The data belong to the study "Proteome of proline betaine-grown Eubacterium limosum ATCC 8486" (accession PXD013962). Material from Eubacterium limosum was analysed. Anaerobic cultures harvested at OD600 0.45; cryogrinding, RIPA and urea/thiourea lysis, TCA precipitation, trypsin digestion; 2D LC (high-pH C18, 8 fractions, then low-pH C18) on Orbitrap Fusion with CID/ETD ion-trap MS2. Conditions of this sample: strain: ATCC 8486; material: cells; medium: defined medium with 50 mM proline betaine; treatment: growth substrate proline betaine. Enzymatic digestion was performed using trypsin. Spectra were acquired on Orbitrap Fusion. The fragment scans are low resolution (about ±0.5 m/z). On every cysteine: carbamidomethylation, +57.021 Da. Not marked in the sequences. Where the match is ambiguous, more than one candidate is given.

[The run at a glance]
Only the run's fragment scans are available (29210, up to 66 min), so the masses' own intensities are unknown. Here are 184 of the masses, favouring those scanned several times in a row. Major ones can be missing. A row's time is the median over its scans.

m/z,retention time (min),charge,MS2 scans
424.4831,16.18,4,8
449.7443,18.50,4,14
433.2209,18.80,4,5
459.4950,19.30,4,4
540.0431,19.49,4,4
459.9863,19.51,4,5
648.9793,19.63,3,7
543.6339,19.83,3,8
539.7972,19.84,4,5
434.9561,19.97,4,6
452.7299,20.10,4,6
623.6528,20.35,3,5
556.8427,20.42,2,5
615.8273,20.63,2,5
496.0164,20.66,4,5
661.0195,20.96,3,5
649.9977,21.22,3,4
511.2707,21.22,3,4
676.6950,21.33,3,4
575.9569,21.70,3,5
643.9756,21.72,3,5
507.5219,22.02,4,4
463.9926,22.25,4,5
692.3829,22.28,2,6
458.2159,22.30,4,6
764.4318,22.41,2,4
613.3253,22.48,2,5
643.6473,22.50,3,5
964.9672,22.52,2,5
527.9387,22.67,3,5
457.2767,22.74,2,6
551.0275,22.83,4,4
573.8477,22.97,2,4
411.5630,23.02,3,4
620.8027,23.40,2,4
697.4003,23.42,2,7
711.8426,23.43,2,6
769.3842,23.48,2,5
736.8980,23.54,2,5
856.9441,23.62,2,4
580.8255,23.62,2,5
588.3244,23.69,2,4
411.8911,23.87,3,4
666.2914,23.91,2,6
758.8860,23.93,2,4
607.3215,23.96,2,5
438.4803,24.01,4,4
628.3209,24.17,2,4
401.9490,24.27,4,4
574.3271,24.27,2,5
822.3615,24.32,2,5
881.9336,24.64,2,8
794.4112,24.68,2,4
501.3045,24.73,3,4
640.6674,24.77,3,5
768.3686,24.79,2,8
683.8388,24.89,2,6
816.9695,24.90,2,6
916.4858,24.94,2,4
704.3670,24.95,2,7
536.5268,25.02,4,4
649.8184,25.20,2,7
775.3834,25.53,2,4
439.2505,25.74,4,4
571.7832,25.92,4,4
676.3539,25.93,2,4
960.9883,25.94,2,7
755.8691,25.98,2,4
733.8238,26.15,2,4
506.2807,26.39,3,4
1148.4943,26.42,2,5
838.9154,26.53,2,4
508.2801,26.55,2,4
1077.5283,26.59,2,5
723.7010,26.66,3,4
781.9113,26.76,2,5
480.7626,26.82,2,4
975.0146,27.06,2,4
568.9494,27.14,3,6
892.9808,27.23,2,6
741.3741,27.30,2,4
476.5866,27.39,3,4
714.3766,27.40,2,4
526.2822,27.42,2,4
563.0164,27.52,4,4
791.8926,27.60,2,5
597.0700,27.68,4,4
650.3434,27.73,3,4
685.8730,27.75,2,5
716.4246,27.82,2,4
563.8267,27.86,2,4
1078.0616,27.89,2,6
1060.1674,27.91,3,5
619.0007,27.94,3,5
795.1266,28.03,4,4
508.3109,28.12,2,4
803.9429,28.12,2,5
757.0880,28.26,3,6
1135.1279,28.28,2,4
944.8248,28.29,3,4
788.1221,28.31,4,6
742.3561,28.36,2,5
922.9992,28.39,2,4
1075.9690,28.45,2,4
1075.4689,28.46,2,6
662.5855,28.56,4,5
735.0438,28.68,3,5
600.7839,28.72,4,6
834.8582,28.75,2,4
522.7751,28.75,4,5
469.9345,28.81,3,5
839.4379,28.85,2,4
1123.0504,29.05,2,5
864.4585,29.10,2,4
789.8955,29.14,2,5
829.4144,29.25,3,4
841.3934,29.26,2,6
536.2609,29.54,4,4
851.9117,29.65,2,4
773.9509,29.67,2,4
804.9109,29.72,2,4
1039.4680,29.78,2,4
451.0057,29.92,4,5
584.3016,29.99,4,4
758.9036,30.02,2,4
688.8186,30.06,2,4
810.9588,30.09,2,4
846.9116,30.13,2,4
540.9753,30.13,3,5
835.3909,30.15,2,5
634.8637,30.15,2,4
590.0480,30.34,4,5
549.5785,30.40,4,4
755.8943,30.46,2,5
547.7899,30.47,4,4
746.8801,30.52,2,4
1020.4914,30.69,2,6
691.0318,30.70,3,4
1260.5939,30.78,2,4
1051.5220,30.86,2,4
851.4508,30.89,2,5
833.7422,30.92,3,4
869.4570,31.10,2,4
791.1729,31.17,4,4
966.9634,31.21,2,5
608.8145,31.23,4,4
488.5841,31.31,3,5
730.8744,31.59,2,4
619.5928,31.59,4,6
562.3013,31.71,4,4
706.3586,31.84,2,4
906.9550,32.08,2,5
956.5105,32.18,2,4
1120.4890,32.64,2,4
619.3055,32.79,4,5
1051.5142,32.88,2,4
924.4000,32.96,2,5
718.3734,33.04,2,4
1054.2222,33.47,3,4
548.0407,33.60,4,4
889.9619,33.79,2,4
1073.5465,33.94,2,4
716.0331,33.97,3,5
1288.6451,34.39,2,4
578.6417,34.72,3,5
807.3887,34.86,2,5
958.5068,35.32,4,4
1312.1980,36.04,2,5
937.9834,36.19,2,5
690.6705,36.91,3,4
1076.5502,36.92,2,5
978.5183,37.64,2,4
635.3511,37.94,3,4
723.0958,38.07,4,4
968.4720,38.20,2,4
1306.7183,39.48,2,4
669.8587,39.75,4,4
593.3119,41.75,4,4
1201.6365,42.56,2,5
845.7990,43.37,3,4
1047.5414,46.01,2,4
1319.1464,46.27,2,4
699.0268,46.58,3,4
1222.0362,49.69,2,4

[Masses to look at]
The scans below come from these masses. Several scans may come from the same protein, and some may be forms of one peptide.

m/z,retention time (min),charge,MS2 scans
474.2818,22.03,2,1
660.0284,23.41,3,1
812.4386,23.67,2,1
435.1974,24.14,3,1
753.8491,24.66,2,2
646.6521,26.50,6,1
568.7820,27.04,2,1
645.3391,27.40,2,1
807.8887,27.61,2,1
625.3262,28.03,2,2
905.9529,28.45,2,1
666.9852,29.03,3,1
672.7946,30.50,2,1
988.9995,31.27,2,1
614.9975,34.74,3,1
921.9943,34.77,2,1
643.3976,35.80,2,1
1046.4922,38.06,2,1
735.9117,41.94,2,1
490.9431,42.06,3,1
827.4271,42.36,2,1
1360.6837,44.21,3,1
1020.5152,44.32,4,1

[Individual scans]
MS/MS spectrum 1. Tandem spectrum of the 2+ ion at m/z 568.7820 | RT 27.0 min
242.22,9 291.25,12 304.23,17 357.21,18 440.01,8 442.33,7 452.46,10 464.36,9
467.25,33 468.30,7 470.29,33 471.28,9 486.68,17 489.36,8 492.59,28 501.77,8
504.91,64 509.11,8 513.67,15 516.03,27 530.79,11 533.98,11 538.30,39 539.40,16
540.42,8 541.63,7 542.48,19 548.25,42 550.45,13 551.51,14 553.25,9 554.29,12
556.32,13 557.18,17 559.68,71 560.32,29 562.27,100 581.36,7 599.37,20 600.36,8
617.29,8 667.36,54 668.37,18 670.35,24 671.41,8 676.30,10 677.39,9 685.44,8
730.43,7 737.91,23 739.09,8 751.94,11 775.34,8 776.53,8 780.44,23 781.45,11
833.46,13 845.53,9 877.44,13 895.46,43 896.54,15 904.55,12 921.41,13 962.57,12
Peaks accounted for: {"y2 +ER": 304.23, "y3 +Y": 467.25, "y4 +A": 538.30, "y5 +E": 667.36, "y6 +L": 780.44, "y7 +D": 895.46, "y8(2+) +I": 504.91, "b3 +GAI": 242.22, "b4 +D": 357.21, "b5 +L": 470.29, "b6 +E": 599.37, "b7 +A": 670.35, "b8 +Y": 833.46, "b9 +E": 962.57, "y7-H2O": 877.44, "b6-H2O": 581.36, "a5": 442.33, "precursor-H2O(2+)": 559.68, "y3+i": 468.30, "b5+i": 471.28, "y4+i": 539.40, "b6+i": 600.36, "y5+i": 668.37, "b7+i": 671.41, "y6+i": 781.45, "y7+i": 896.54}
Proposed peptide: GAIDLEAYER
ID confidence: confident
Other candidates: none in contention

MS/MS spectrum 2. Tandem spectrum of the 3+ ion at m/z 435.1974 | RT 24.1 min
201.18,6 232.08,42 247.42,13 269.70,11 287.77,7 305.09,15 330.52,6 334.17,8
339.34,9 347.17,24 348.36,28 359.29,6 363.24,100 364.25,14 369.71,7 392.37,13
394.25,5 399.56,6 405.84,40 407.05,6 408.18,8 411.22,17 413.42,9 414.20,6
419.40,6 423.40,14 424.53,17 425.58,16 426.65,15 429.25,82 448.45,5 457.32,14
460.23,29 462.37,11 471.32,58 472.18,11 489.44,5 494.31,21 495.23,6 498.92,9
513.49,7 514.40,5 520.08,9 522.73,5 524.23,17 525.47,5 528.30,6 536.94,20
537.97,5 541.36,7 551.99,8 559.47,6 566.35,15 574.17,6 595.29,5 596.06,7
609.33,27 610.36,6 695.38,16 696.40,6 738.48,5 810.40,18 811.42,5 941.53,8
Peaks accounted for: {"y2 +GR": 232.08, "y3 +M": 363.24, "y4 +M": 494.31, "y5 +D": 609.33, "y5(2+)": 305.09, "y6 +E": 738.48, "y6(2+)": 369.71, "b5": 566.35, "b6 +E": 695.38, "b6(2+)": 348.36, "b7 +D": 810.40, "b7(2+)": 405.84, "b8 +M": 941.53, "b8(2+)": 471.32, "b9(2+) +M": 536.94, "b6-H2O(2+)": 339.34, "b8-H2O(2+)": 462.37, "precursor-H2O(3+)": 429.25, "y3+i": 364.25, "y4+i": 495.23, "y5+i": 610.36, "b6+i": 696.40, "b7+i": 811.42}
Proposed peptide: SEHVIEDMMGR
ID confidence: confident
Other candidates: none in contention

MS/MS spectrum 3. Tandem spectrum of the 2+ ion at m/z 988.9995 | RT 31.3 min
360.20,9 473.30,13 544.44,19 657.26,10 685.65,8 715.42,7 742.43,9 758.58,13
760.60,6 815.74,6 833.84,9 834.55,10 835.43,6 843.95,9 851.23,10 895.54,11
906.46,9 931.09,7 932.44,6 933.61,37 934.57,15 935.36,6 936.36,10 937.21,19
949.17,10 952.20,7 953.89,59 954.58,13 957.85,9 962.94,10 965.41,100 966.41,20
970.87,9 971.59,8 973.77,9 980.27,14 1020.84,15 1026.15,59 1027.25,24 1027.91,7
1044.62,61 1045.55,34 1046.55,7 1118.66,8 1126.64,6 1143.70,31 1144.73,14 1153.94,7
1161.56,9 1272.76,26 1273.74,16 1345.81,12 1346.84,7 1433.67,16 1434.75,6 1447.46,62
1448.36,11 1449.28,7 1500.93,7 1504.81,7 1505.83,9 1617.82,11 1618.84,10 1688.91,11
Peaks accounted for: {"y3 +ANR": 360.20, "y4 +L": 473.30, "y5 +A": 544.44, "y7 +TL": 758.58, "y10 +GND": 1044.62, "y11 +V": 1143.70, "y12 +E": 1272.76, "y14 +DI": 1500.93, "y15(2+) +E": 815.74, "y16(2+) +A": 851.23, "y17(2+) +Y": 932.44, "b7": 834.55, "b8 +V": 933.61, "b13": 1433.67, "b14 +A": 1504.81, "b15 +L": 1617.82, "b16 +A": 1688.91, "y11-NH3": 1126.64, "precursor-H2O(2+)": 980.27, "b7+i": 835.43, "b8+i": 934.57, "y10+i": 1045.55, "y11+i": 1144.73, "y12+i": 1273.74, "b13+i": 1434.75, "b15+i": 1618.84}
Proposed peptide: IYAEDIEVGNDTLALANR
ID confidence: confident
Other candidates: none in contention

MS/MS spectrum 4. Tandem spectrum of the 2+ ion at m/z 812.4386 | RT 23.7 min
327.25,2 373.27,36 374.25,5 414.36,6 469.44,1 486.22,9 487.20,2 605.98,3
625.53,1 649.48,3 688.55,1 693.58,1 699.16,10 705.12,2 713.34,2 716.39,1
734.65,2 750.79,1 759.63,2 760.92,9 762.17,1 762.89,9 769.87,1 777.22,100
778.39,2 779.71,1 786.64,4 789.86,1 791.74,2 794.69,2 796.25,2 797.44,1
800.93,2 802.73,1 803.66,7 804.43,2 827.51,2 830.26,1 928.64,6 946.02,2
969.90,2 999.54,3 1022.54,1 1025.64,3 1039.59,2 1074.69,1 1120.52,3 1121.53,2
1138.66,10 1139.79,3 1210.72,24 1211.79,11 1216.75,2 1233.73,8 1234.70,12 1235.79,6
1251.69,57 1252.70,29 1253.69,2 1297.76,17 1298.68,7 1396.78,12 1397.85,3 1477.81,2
Peaks accounted for: {"y3 +PEK": 373.27, "y4 +I": 486.22, "y8": 928.64, "y9 +A": 999.54, "y11 +PN": 1210.72, "y11(2+)": 605.98, "y12 +S": 1297.76, "y12(2+)": 649.48, "y13 +V": 1396.78, "y13(2+)": 699.16, "y14(2+) +Q": 762.89, "b3 +VQV": 327.25, "b10": 1039.59, "b11 +V": 1138.66, "b12 +I": 1251.69, "b14 +PE": 1477.81, "b11-H2O": 1120.52, "b12-H2O": 1233.73, "b12-NH3": 1234.70, "precursor-H2O(2+)": 803.66, "y3+i": 374.25, "y4+i": 487.20, "b11+i": 1139.79, "y11+i": 1211.79, "b12-NH3+i": 1235.79, "b12+i": 1252.70, "y12+i": 1298.68, "y13+i": 1397.85}
Proposed peptide: VQVSPNATQNVIPEK
ID confidence: confident
Other candidates: none in contention

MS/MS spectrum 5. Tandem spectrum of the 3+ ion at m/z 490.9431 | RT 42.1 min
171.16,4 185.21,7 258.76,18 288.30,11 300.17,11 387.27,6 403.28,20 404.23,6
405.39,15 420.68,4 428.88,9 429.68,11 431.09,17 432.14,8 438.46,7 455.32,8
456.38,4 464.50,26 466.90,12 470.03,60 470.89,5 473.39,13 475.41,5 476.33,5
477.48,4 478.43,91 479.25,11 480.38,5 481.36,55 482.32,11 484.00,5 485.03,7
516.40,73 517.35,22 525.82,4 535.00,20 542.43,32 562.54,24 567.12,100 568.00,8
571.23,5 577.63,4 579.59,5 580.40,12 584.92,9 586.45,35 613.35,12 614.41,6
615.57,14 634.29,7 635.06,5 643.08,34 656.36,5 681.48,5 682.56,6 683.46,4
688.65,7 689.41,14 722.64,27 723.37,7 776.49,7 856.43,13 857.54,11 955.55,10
Peaks accounted for: {"y2 +IR": 288.30, "y3 +D": 403.28, "y4 +I": 516.40, "y4(2+)": 258.76, "y5 +V": 615.57, "y7(2+) +DQ": 429.68, "y10(2+) +SLL": 586.45, "y11(2+) +L": 643.08, "b3 +DAL": 300.17, "b4 +S": 387.27, "b6 +LL": 613.35, "b8 +DQ": 856.43, "b8(2+)": 428.88, "b9 +V": 955.55, "b9(2+)": 478.43, "b10(2+) +I": 535.00, "b10-H2O(2+)": 525.82, "y3+i": 404.23, "y4+i": 517.35, "b6+i": 614.41}
Proposed peptide: DALSLLDQVIDIR
ID confidence: confident
Other candidates: none in contention

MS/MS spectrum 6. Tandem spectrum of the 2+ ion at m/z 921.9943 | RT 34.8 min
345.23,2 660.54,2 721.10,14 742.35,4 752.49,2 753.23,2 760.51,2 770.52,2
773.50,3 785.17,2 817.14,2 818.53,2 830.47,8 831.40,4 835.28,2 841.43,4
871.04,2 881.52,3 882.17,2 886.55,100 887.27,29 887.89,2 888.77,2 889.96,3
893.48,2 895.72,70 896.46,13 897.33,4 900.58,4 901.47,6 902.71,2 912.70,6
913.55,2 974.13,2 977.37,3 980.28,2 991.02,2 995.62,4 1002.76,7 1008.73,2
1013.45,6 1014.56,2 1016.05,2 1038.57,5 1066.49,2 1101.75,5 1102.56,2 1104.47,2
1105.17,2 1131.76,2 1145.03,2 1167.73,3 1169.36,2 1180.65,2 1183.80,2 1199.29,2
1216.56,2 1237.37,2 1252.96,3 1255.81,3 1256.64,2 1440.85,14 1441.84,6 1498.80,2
Peaks accounted for: {"y3 +AVR": 345.23, "y7": 773.50, "y8 +G": 830.47, "y9 +A": 901.47, "y11 +VT": 1101.75, "y14 +PEI": 1440.85, "y14(2+)": 721.10, "y15(2+) +V": 770.52, "b7": 742.35, "b8 +V": 841.43, "b10 +TA": 1013.45, "b15": 1498.80, "b10-H2O": 995.62, "y8+i": 831.40, "b10+i": 1014.56, "y11+i": 1102.56, "y14+i": 1441.84}
Proposed peptide: SSEVPEIVTAGLDTVAVR
ID confidence: confident
Other candidates: none in contention

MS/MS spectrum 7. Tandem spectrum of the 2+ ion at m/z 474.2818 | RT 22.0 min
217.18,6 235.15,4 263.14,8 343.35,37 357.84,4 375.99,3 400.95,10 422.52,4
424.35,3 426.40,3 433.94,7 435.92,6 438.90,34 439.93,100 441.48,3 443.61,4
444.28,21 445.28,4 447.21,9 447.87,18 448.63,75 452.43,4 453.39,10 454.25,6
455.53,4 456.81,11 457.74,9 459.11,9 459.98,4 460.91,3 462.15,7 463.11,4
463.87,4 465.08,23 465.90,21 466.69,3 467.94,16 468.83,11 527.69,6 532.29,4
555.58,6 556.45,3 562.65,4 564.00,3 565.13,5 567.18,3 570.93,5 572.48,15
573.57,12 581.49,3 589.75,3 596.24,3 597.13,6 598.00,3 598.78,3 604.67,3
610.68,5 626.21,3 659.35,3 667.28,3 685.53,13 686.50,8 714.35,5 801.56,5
Peaks accounted for: {"y4": 444.28, "y5 +K": 572.48, "y6 +I": 685.53, "y6(2+)": 343.35, "y7(2+) +D": 400.95, "b2 +FD": 263.14, "b6": 714.35, "b7 +S": 801.56, "y2-NH3": 217.18, "y4-H2O": 426.40, "a2": 235.15, "precursor-H2O(2+)": 465.08, "y4+i": 445.28}
Proposed peptide: FDIKPISK
ID confidence: confident
Other candidates: none in contention

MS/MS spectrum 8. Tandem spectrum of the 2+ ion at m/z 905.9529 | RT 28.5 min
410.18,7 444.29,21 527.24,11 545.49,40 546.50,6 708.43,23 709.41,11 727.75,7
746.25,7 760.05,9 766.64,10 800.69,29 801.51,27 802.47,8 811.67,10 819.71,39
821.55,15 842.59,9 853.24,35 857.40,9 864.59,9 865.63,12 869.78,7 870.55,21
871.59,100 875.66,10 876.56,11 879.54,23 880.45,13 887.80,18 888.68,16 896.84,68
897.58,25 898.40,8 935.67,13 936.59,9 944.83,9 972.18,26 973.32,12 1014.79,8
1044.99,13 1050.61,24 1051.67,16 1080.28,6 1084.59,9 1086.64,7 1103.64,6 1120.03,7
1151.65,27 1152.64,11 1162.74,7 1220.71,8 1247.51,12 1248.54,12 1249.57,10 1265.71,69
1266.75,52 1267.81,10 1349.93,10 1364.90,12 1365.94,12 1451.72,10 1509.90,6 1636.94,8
Peaks accounted for: {"y4": 444.29, "y5 +T": 545.49, "y6 +Y": 708.43, "y7 +L": 821.55, "y8 +N": 935.67, "y9 +D": 1050.61, "y10 +T": 1151.65, "y11 +N": 1265.71, "y12 +V": 1364.90, "y13 +S": 1451.72, "y15(2+) +EG": 819.71, "b6-H2O": 527.24, "b9-H2O": 857.40, "b11-H2O": 1084.59, "precursor-H2O(2+)": 896.84, "y5+i": 546.50, "y6+i": 709.41, "y8+i": 936.59, "y9+i": 1051.67, "y10+i": 1152.64, "y11+i": 1266.75, "y12+i": 1365.94}
Proposed peptide: TAEGSVNTDNLYTGLVR picked at isotope +1
ID confidence: confident
Other candidates: none in contention

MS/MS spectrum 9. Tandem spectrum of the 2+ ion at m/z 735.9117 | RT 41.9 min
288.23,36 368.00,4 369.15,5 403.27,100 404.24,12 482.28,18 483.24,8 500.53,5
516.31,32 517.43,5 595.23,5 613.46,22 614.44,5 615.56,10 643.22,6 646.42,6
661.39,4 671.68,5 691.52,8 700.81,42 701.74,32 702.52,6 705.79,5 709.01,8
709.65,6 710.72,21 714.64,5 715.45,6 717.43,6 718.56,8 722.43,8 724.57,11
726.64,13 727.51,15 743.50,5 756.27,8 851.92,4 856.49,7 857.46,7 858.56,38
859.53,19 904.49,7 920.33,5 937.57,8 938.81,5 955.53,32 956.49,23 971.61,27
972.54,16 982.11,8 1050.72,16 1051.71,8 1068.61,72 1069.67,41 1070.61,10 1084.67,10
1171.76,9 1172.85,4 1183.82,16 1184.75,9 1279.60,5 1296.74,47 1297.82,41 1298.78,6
Same neutral mass as scan 5, at another charge and at about the same time. Shared peaks include scan 5's b6, b8, b9, y2, y3, y4 and y5.
Peaks accounted for: {"y2 +IR": 288.23, "y3 +D": 403.27, "y4 +I": 516.31, "y5 +V": 615.56, "y6 +Q": 743.50, "y7 +D": 858.56, "y8 +L": 971.61, "y9 +L": 1084.67, "y10 +S": 1171.76, "b6": 613.46, "b8 +DQ": 856.49, "b9 +V": 955.53, "b10 +I": 1068.61, "b12 +DI": 1296.74, "b4-H2O": 369.15, "b5-H2O": 482.28, "b9-H2O": 937.57, "b10-H2O": 1050.72, "y3+i": 404.24, "y4+i": 517.43, "b6+i": 614.44, "y7+i": 859.53, "b9+i": 956.49, "y8+i": 972.54, "b10+i": 1069.67, "y10+i": 1172.85, "b12+i": 1297.82}
Proposed peptide: DALSLLDQVIDIR
ID confidence: confident
Other candidates: none in contention

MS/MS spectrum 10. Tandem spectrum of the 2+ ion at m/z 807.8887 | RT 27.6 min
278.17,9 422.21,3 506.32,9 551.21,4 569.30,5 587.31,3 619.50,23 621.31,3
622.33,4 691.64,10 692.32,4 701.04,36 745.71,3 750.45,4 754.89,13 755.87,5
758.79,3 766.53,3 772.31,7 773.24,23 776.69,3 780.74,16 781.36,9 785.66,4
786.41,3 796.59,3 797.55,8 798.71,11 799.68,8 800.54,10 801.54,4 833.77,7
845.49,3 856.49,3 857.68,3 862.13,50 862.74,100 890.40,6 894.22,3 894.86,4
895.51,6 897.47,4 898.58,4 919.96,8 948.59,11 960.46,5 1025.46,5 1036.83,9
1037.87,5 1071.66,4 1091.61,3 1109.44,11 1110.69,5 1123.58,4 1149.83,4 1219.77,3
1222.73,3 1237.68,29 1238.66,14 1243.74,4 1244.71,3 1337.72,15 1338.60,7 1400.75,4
Peaks accounted for: {"y2 +MK": 278.17, "y4 +ID": 506.32, "y5 +D": 621.31, "y6 +E": 750.45, "y7 +F": 897.47, "y8 +K": 1025.46, "y10 +PD": 1237.68, "y10(2+)": 619.50, "y11 +Y": 1400.75, "y11(2+)": 701.04, "b9": 1109.44, "b10 +I": 1222.73, "b11 +D": 1337.72, "y9-NH3": 1123.58, "b9-H2O": 1091.61, "precursor-H2O(2+)": 798.71, "y10+i": 1238.66, "b11+i": 1338.60}
Proposed peptide: TLYPDKFEDIDMK
ID confidence: confident
Other candidates: none in contention

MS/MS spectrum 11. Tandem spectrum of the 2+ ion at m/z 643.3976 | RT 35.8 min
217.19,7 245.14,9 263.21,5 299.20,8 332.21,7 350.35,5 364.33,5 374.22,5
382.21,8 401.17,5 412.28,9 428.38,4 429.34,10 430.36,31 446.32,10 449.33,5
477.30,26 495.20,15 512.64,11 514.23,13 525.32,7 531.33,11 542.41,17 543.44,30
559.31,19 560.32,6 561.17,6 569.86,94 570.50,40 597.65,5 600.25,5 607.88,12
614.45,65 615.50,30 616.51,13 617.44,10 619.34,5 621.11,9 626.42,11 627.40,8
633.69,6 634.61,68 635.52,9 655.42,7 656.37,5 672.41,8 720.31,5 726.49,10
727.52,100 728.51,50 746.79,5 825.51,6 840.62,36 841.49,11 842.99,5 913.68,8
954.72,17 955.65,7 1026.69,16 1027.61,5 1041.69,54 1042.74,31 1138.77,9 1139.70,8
Peaks accounted for: {"y4": 430.36, "y5 +L": 543.44, "y6 +A": 614.45, "y7 +I": 727.52, "y7(2+)": 364.33, "y8 +L": 840.62, "y9 +N": 954.72, "y10 +S": 1041.69, "y11 +P": 1138.77, "y11(2+)": 569.86, "b2 +FP": 245.14, "b3 +S": 332.21, "b4 +N": 446.32, "b5 +L": 559.31, "b6 +I": 672.41, "b9 +ALG": 913.68, "b10 +L": 1026.69, "y4-H2O": 412.28, "y5-H2O": 525.32, "b4-NH3": 429.34, "b5-NH3": 542.41, "b6-NH3": 655.42, "b7-NH3": 726.49, "a2": 217.19, "a5": 531.33, "precursor-H2O(2+)": 634.61, "b5+i": 560.32, "y6+i": 615.50, "y7+i": 728.51, "y8+i": 841.49, "y9+i": 955.65, "b10+i": 1027.61, "y10+i": 1042.74}
Proposed peptide: FPSNLIALGLIK
ID confidence: confident
Other candidates: none in contention

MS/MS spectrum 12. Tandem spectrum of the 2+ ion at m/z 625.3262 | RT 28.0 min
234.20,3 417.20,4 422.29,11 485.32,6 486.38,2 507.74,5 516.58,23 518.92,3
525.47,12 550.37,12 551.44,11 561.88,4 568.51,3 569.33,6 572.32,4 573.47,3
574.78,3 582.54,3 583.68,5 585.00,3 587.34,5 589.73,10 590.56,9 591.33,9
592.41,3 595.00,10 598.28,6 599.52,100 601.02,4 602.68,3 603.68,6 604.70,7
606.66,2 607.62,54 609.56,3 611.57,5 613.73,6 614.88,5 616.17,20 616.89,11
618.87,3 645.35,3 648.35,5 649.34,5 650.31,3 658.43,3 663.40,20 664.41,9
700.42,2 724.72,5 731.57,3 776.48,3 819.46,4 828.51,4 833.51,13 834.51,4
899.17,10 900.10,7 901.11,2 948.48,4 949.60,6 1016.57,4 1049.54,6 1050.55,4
Peaks accounted for: {"y2 +SK": 234.20, "y4 +GM": 422.29, "y5 +Q": 550.37, "y6 +L": 663.40, "y7 +I": 776.48, "y8 +G": 833.51, "y9 +D": 948.48, "y10 +T": 1049.54, "y10(2+)": 525.47, "b4": 417.20, "b6 +GI": 587.34, "b7 +L": 700.42, "b8 +Q": 828.51, "b10 +GM": 1016.57, "y6-H2O": 645.35, "b6-H2O": 569.33, "precursor-H2O(2+)": 616.17, "y6+i": 664.41, "y8+i": 834.51, "y10+i": 1050.55}
Proposed peptide: LSTDGILQGMSK
ID confidence: confident
Other candidates: none in contention

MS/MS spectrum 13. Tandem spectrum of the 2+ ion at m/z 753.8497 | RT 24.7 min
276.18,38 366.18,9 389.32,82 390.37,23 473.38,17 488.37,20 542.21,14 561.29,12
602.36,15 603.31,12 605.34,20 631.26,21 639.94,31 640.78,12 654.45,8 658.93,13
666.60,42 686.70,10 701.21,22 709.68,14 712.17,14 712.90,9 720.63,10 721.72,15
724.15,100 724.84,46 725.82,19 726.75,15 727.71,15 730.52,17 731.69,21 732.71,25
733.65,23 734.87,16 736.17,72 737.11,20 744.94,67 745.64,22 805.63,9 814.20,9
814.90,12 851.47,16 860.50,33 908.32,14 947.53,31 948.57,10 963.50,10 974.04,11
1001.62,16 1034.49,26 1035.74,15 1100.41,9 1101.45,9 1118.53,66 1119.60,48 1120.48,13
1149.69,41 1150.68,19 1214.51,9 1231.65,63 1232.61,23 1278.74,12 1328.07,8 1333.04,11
Peaks accounted for: {"y2 +TR": 276.18, "y3 +I": 389.32, "y4 +V": 488.37, "y5 +N": 602.36, "y7 +EE": 860.50, "y8 +S": 947.53, "y9 +S": 1034.49, "y10 +D": 1149.69, "y11 +E": 1278.74, "y11(2+)": 639.94, "b4": 473.38, "b10": 1118.53, "b11 +I": 1231.65, "b5-H2O": 542.21, "b10-H2O": 1100.41, "b11-NH3": 1214.51, "precursor-H2O(2+)": 744.94, "y3+i": 390.37, "y8+i": 948.57, "b10+i": 1119.60, "y10+i": 1150.68, "b11+i": 1232.61}
Proposed peptide: DIEDSSEENVITR
ID confidence: confident
Other candidates: none in contention

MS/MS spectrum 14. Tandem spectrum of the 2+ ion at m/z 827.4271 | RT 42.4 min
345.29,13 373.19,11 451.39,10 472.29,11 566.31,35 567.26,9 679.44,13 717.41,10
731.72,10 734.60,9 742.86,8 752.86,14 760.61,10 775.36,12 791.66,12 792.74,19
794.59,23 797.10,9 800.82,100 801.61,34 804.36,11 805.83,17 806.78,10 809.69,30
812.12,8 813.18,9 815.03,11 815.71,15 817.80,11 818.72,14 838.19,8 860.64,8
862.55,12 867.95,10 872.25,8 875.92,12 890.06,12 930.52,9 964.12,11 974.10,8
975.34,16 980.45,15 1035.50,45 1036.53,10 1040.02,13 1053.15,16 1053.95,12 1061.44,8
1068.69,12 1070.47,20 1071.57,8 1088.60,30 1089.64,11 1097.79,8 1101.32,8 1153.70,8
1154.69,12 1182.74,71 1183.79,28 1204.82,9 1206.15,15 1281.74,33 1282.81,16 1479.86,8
Peaks accounted for: {"y3 +YLR": 451.39, "y4 +D": 566.31, "y5 +I": 679.44, "y6 +L": 792.74, "y8 +DQ": 1035.50, "y9 +F": 1182.74, "y10 +V": 1281.74, "b4": 373.19, "b5 +V": 472.29, "b8 +FDQ": 862.55, "b9 +L": 975.34, "b10 +I": 1088.60, "b13 +DYL": 1479.86, "b10-H2O": 1070.47, "a4": 345.29, "precursor-H2O(2+)": 818.72, "y4+i": 567.26, "y8+i": 1036.53, "b10+i": 1089.64, "y9+i": 1183.79, "y10+i": 1282.81}
Proposed peptide: DSGLVFDQLIDYLR
ID confidence: confident
Other candidates: none in contention

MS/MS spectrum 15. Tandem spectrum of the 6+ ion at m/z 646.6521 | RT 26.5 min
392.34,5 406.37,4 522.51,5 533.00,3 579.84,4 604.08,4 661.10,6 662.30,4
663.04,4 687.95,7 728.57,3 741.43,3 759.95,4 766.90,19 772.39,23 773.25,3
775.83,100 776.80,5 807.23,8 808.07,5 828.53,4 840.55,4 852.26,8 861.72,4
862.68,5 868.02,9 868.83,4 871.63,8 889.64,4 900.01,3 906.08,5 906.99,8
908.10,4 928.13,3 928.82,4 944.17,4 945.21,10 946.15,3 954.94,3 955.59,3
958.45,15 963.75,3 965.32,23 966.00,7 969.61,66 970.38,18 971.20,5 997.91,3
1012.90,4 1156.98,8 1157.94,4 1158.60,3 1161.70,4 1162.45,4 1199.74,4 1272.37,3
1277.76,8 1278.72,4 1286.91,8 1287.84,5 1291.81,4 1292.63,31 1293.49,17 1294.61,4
Peaks accounted for: nothing assigned
Proposed peptide: none found

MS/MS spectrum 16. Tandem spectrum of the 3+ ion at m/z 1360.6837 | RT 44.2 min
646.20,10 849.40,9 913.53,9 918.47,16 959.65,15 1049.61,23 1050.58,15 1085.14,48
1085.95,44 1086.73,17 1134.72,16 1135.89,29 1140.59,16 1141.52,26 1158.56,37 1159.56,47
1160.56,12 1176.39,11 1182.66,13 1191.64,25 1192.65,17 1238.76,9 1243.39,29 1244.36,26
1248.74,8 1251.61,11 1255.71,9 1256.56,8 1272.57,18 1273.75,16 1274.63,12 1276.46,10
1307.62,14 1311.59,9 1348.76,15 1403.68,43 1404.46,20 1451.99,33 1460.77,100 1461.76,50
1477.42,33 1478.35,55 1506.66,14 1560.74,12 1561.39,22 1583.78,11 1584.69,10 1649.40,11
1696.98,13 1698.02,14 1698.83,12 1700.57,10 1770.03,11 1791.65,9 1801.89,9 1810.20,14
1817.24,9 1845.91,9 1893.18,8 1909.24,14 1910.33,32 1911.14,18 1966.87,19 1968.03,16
Peaks accounted for: {"y9": 918.47, "y10 +M": 1049.61, "y13 +DAL": 1348.76, "y22(2+)": 1085.14, "y28(2+)": 1403.68, "y29(2+) +N": 1460.77, "y31(2+) +SI": 1560.74, "b10": 1158.56, "b11 +N": 1272.57, "b14 +PDV": 1583.78, "b15 +I": 1696.98, "b35(2+)": 1817.24, "b37(2+) +AN": 1910.33, "b10-H2O": 1140.59, "b10-NH3": 1141.52, "y10+i": 1050.58, "b11+i": 1273.75, "b14+i": 1584.69, "b15+i": 1698.02}
Proposed peptide: EITPEQFLSINPDVIIVGGTGQ(deam)ADAYDALMSDASLANLK picked at isotope +2
ID confidence: fairly confident
Other candidates: none in contention

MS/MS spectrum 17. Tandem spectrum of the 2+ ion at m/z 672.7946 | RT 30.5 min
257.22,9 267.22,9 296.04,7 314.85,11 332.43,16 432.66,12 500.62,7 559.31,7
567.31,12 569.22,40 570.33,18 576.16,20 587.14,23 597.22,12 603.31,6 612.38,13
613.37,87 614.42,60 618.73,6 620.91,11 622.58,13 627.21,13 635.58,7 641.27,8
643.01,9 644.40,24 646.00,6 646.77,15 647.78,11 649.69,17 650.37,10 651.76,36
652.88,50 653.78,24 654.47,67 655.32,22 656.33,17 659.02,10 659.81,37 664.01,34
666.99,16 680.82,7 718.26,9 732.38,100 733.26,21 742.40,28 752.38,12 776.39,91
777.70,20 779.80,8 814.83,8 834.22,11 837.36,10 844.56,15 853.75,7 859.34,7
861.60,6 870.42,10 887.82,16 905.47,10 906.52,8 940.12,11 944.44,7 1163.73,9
Peaks accounted for: {"y4": 569.22, "y5 +Y": 732.38, "b5": 613.37, "b6 +Y": 776.39, "b7 +E": 905.47, "b9 +EE": 1163.73, "precursor-H2O(2+)": 664.01, "y4+i": 570.33, "y5+i": 733.26}
Proposed peptide: EEQLIYEEEY
ID confidence: fairly confident
Other candidates: none in contention

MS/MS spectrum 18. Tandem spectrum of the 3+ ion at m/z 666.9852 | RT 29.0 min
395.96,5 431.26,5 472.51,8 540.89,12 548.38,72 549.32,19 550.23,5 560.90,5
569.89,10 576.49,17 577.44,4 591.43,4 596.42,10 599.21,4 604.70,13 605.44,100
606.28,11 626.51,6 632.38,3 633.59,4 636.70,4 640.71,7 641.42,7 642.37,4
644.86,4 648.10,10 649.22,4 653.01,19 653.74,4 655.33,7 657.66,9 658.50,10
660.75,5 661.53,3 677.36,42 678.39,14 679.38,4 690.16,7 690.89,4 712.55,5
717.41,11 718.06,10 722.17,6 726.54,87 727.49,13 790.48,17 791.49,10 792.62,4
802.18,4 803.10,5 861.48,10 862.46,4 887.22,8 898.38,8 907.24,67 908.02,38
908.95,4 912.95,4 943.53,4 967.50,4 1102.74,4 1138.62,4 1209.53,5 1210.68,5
Peaks accounted for: {"y4": 548.38, "y5 +E": 677.36, "y6 +L": 790.48, "y7 +A": 861.48, "y16(2+)": 887.22, "y17(2+) +L": 943.53, "b11": 1138.62, "b11(2+)": 569.89, "b12 +A": 1209.53, "b12(2+)": 605.44, "b14(2+) +LE": 726.54, "b17(2+) +PFE": 912.95, "b12-H2O(2+)": 596.42, "b13-H2O(2+)": 653.01, "b14-H2O(2+)": 717.41, "y4+i": 549.32, "y5+i": 678.39, "y6+i": 791.49, "y7+i": 862.46, "b12+i": 1210.68}
Proposed peptide: LLDGAHDEDTAALEPFER
ID confidence: fairly confident
Other candidates: none in contention

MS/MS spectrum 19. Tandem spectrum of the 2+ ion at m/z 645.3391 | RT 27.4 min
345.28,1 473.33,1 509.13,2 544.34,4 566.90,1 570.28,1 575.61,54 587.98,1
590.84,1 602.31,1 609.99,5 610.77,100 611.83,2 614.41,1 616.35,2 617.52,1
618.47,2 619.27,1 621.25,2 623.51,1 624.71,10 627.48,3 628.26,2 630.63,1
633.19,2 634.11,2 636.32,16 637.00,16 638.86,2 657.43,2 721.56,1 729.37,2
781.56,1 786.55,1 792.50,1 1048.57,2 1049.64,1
Peaks accounted for: {"y5": 544.34, "b5-NH3": 616.35, "precursor-H2O(2+)": 636.32, "b5-NH3+i": 617.52}
Proposed peptide: QIDFEIAQTPK
ID confidence: confident
Other candidates: none in contention

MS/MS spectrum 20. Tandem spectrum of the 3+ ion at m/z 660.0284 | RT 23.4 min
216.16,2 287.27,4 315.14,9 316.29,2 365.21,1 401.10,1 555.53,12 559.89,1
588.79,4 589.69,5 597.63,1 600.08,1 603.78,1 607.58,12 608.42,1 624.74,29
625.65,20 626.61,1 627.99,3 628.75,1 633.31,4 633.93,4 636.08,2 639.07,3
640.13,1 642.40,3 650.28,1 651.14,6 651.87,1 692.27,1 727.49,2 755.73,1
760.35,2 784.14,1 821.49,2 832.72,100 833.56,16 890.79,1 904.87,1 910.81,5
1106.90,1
Peaks accounted for: {"y17(2+)": 832.72, "y19(2+) +GV": 910.81, "b4": 315.14, "a4": 287.27, "y17(3+) or y11-H2O(2+)": 555.53, "y19(3+) or y12(2+)": 607.58}
Proposed peptide: SAGVPIAAPSANISGRPSPTK
ID confidence: fairly confident
Other candidates: none in contention

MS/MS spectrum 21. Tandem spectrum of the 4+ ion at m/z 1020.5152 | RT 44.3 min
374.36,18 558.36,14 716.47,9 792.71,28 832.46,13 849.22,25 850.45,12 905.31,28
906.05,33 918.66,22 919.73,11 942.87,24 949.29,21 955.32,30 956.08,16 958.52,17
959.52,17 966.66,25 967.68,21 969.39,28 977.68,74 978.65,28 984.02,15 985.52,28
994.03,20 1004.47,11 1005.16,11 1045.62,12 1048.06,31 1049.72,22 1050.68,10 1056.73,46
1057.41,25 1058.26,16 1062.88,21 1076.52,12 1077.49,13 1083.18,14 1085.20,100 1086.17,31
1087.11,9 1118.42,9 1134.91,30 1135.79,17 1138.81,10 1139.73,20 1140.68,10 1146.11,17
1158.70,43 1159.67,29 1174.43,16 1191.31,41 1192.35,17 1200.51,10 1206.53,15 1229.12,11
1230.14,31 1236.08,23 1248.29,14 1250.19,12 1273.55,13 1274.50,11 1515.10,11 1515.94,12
Peaks accounted for: {"y3 +NLK": 374.36, "y5 +LA": 558.36, "y7 +AS": 716.47, "y9 +SD": 918.66, "y10 +M": 1049.72, "y18(2+)": 949.29, "y19(2+) +G": 977.68, "y21(2+) +GT": 1056.73, "y22(2+) +G": 1085.20, "y23(2+) +V": 1134.91, "b8": 958.52, "b9 +S": 1045.62, "b10 +I": 1158.70, "b16(2+)": 906.05, "y24(2+) or b23(2+)": 1191.31, "y9+i": 919.73, "y10+i": 1050.68, "b10+i": 1159.67}
Proposed peptide: EITPEQFLSIN(deam)PDVIIVGGTGQADAYDALMSDASLANLK picked at isotope +1
ID confidence: tentative
Other candidates: EITPEQFLSINPDVIIVGGTGQADAYDALMSDASLANLK picked at isotope +2 [tentative]

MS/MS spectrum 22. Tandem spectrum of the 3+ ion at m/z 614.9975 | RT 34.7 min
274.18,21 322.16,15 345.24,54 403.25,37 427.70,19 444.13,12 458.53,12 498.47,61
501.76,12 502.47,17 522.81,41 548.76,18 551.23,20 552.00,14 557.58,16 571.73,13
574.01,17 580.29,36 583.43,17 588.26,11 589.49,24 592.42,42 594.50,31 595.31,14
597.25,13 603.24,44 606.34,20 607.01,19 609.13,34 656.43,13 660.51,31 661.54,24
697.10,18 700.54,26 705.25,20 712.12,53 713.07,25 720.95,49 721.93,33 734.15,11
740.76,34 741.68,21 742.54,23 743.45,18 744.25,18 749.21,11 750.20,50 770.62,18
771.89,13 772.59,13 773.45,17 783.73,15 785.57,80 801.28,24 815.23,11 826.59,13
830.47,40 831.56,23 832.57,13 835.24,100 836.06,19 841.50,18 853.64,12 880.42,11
Same neutral mass as scan 6, in a different charge state and at about the same time. Recurring here: scan 6's b7, b8, y3, y7, y8, y14(2+) and y15(2+).
Peaks accounted for: {"y2 +VR": 274.18, "y3 +A": 345.24, "y6 +DTV": 660.51, "y7 +L": 773.45, "y8 +G": 830.47, "y10(2+) +TA": 501.76, "y14(2+)": 720.95, "y15(2+) +V": 770.62, "b4": 403.25, "b7 +PEI": 742.54, "b8 +V": 841.50, "b12(2+)": 592.42, "b14(2+) +DT": 700.54, "b15(2+) +V": 750.20, "b16(2+) +A": 785.57, "b10-H2O(2+)": 498.47, "y16(2+) or b17(2+)": 835.24, "precursor-H2O(3+)": 609.13, "y8+i": 831.56}
Proposed peptide: SSEVPEIVTAGLDTVAVR
ID confidence: confident
Other candidates: none in contention

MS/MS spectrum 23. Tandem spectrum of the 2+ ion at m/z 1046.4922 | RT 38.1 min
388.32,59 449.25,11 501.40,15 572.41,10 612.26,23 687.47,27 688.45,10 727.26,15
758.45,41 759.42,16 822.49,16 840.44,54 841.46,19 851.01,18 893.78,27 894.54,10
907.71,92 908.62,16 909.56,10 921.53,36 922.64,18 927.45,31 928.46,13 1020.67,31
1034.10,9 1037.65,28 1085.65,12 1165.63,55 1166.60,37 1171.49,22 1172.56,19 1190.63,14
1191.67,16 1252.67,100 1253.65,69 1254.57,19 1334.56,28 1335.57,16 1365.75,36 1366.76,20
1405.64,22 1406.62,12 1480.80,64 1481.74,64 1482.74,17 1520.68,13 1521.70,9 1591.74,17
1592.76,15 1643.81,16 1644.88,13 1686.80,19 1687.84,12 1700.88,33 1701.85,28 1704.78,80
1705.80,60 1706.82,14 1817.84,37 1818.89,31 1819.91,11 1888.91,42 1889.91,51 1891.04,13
Peaks accounted for: {"y4": 388.32, "y5 +I": 501.40, "y6 +A": 572.41, "y7 +D": 687.47, "y8 +A": 758.45, "y9 +Y": 921.53, "y11 +DE": 1165.63, "y12 +S": 1252.67, "y13 +L": 1365.75, "y14 +D": 1480.80, "y15 +Y": 1643.81, "y16 +G": 1700.88, "y16(2+)": 851.01, "y17(2+) +L": 907.71, "b4": 449.25, "b5 +Y": 612.26, "b6 +D": 727.26, "b7 +L": 840.44, "b8 +S": 927.45, "b10 +DE": 1171.49, "b11 +Y": 1334.56, "b12 +A": 1405.64, "b13 +D": 1520.68, "b14 +A": 1591.74, "b15 +I": 1704.78, "b16 +L": 1817.84, "b17 +A": 1888.91, "b15-H2O": 1686.80, "b7-H2O or y15(2+)": 822.49, "precursor-H2O(2+)": 1037.65, "y7+i": 688.45, "y8+i": 759.42, "b7+i": 841.46, "y9+i": 922.64, "b8+i": 928.46, "y11+i": 1166.60, "b10+i": 1172.56, "y12+i": 1253.65, "b11+i": 1335.57, "y13+i": 1366.76, "b12+i": 1406.62, "y14+i": 1481.74, "b13+i": 1521.70, "b14+i": 1592.76, "y15+i": 1644.88, "b15-H2O+i": 1687.84, "y16+i": 1701.85, "b15+i": 1705.80, "b16+i": 1818.89, "b17+i": 1889.91}
Proposed peptide: DYLGYDLSDEYADAILAGK
ID confidence: confident
Other candidates: none in contention

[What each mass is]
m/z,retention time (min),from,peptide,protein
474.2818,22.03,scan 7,FDIKPISK,DNA-directed DNA polymerase (A0AAC9QUS2)
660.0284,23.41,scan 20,SAGVPIAAPSANISGRPSPTK,Threonylcarbamoyl-AMP synthase (A0AAC9QSV1)
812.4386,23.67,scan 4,VQVSPNATQNVIPEK,Threonylcarbamoyl-AMP synthase (A0AAC9QSV1)
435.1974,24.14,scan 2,SEHVIEDMMGR,Threonylcarbamoyl-AMP synthase (A0AAC9QSV1)
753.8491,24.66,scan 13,DIEDSSEENVITR,rnr
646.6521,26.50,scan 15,not assigned,-
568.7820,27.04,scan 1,GAIDLEAYER,rnr
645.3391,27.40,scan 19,QIDFEIAQTPK,rnr
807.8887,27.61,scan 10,TLYPDKFEDIDMK,Fe/B12 periplasmic-binding domain-containing protein (A0AAC9QTA9)
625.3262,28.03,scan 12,LSTDGILQGMSK,Fe/B12 periplasmic-binding domain-containing protein (A0AAC9QTA9)
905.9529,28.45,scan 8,TAEGSVNTDNLYTGLVR picked at isotope +1,DNA-directed DNA polymerase (A0AAC9QUS2)
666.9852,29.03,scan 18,LLDGAHDEDTAALEPFER,rnr
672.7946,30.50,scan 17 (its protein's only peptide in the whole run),EEQLIYEEEY,Nucleotidyltransferase (A0AAC9W4K9) (rests on one peptide)
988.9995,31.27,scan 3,IYAEDIEVGNDTLALANR,Threonylcarbamoyl-AMP synthase (A0AAC9QSV1)
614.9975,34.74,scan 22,SSEVPEIVTAGLDTVAVR,Threonylcarbamoyl-AMP synthase (A0AAC9QSV1)
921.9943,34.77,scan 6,SSEVPEIVTAGLDTVAVR,Threonylcarbamoyl-AMP synthase (A0AAC9QSV1)
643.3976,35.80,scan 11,FPSNLIALGLIK,Threonylcarbamoyl-AMP synthase (A0AAC9QSV1)
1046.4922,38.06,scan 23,DYLGYDLSDEYADAILAGK,Fe/B12 periplasmic-binding domain-containing protein (A0AAC9QTA9)
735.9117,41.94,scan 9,DALSLLDQVIDIR,DNA-directed DNA polymerase (A0AAC9QUS2)
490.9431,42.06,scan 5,DALSLLDQVIDIR,DNA-directed DNA polymerase (A0AAC9QUS2)
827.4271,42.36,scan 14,DSGLVFDQLIDYLR,DNA-directed DNA polymerase (A0AAC9QUS2)
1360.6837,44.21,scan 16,EITPEQFLSINPDVIIVGGTGQ(deam)ADAYDALMSDASLANLK picked at isotope +2,Fe/B12 periplasmic-binding domain-containing protein (A0AAC9QTA9)
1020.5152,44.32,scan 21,EITPEQFLSIN(deam)PDVIIVGGTGQADAYDALMSDASLANLK picked at isotope +1 (uncertain),Fe/B12 periplasmic-binding domain-containing protein (A0AAC9QTA9)

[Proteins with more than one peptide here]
- Scans 1, 13, 18 and 19: 4 peptides of Ribonuclease R (rnr, A0AAC9W415). These scans cover residues 299-308, 378-395, 517-529 and 703-713 of its 717 residues.
- Scans 2, 3, 4, 6, 11, 20 and 22: 6 peptides of Threonylcarbamoyl-AMP synthase (B2M23_05940, A0AAC9QSV1). These scans cover residues 106-167, 213-227 and 318-335 of its 345 residues.
- Scans 5, 7, 8, 9 and 14: 4 peptides of DNA-directed DNA polymerase (B2M23_11710, A0AAC9QUS2). These scans cover residues 173-180, 216-228, 279-292 and 460-476 of its 576 residues.
- Scans 10, 12, 16, 21 and 23: 4 peptides of Fe/B12 periplasmic-binding domain-containing protein (B2M23_06910, A0AAC9QTA9). These scans cover residues 236-286, 320-332 and 341-359 of its 365 residues.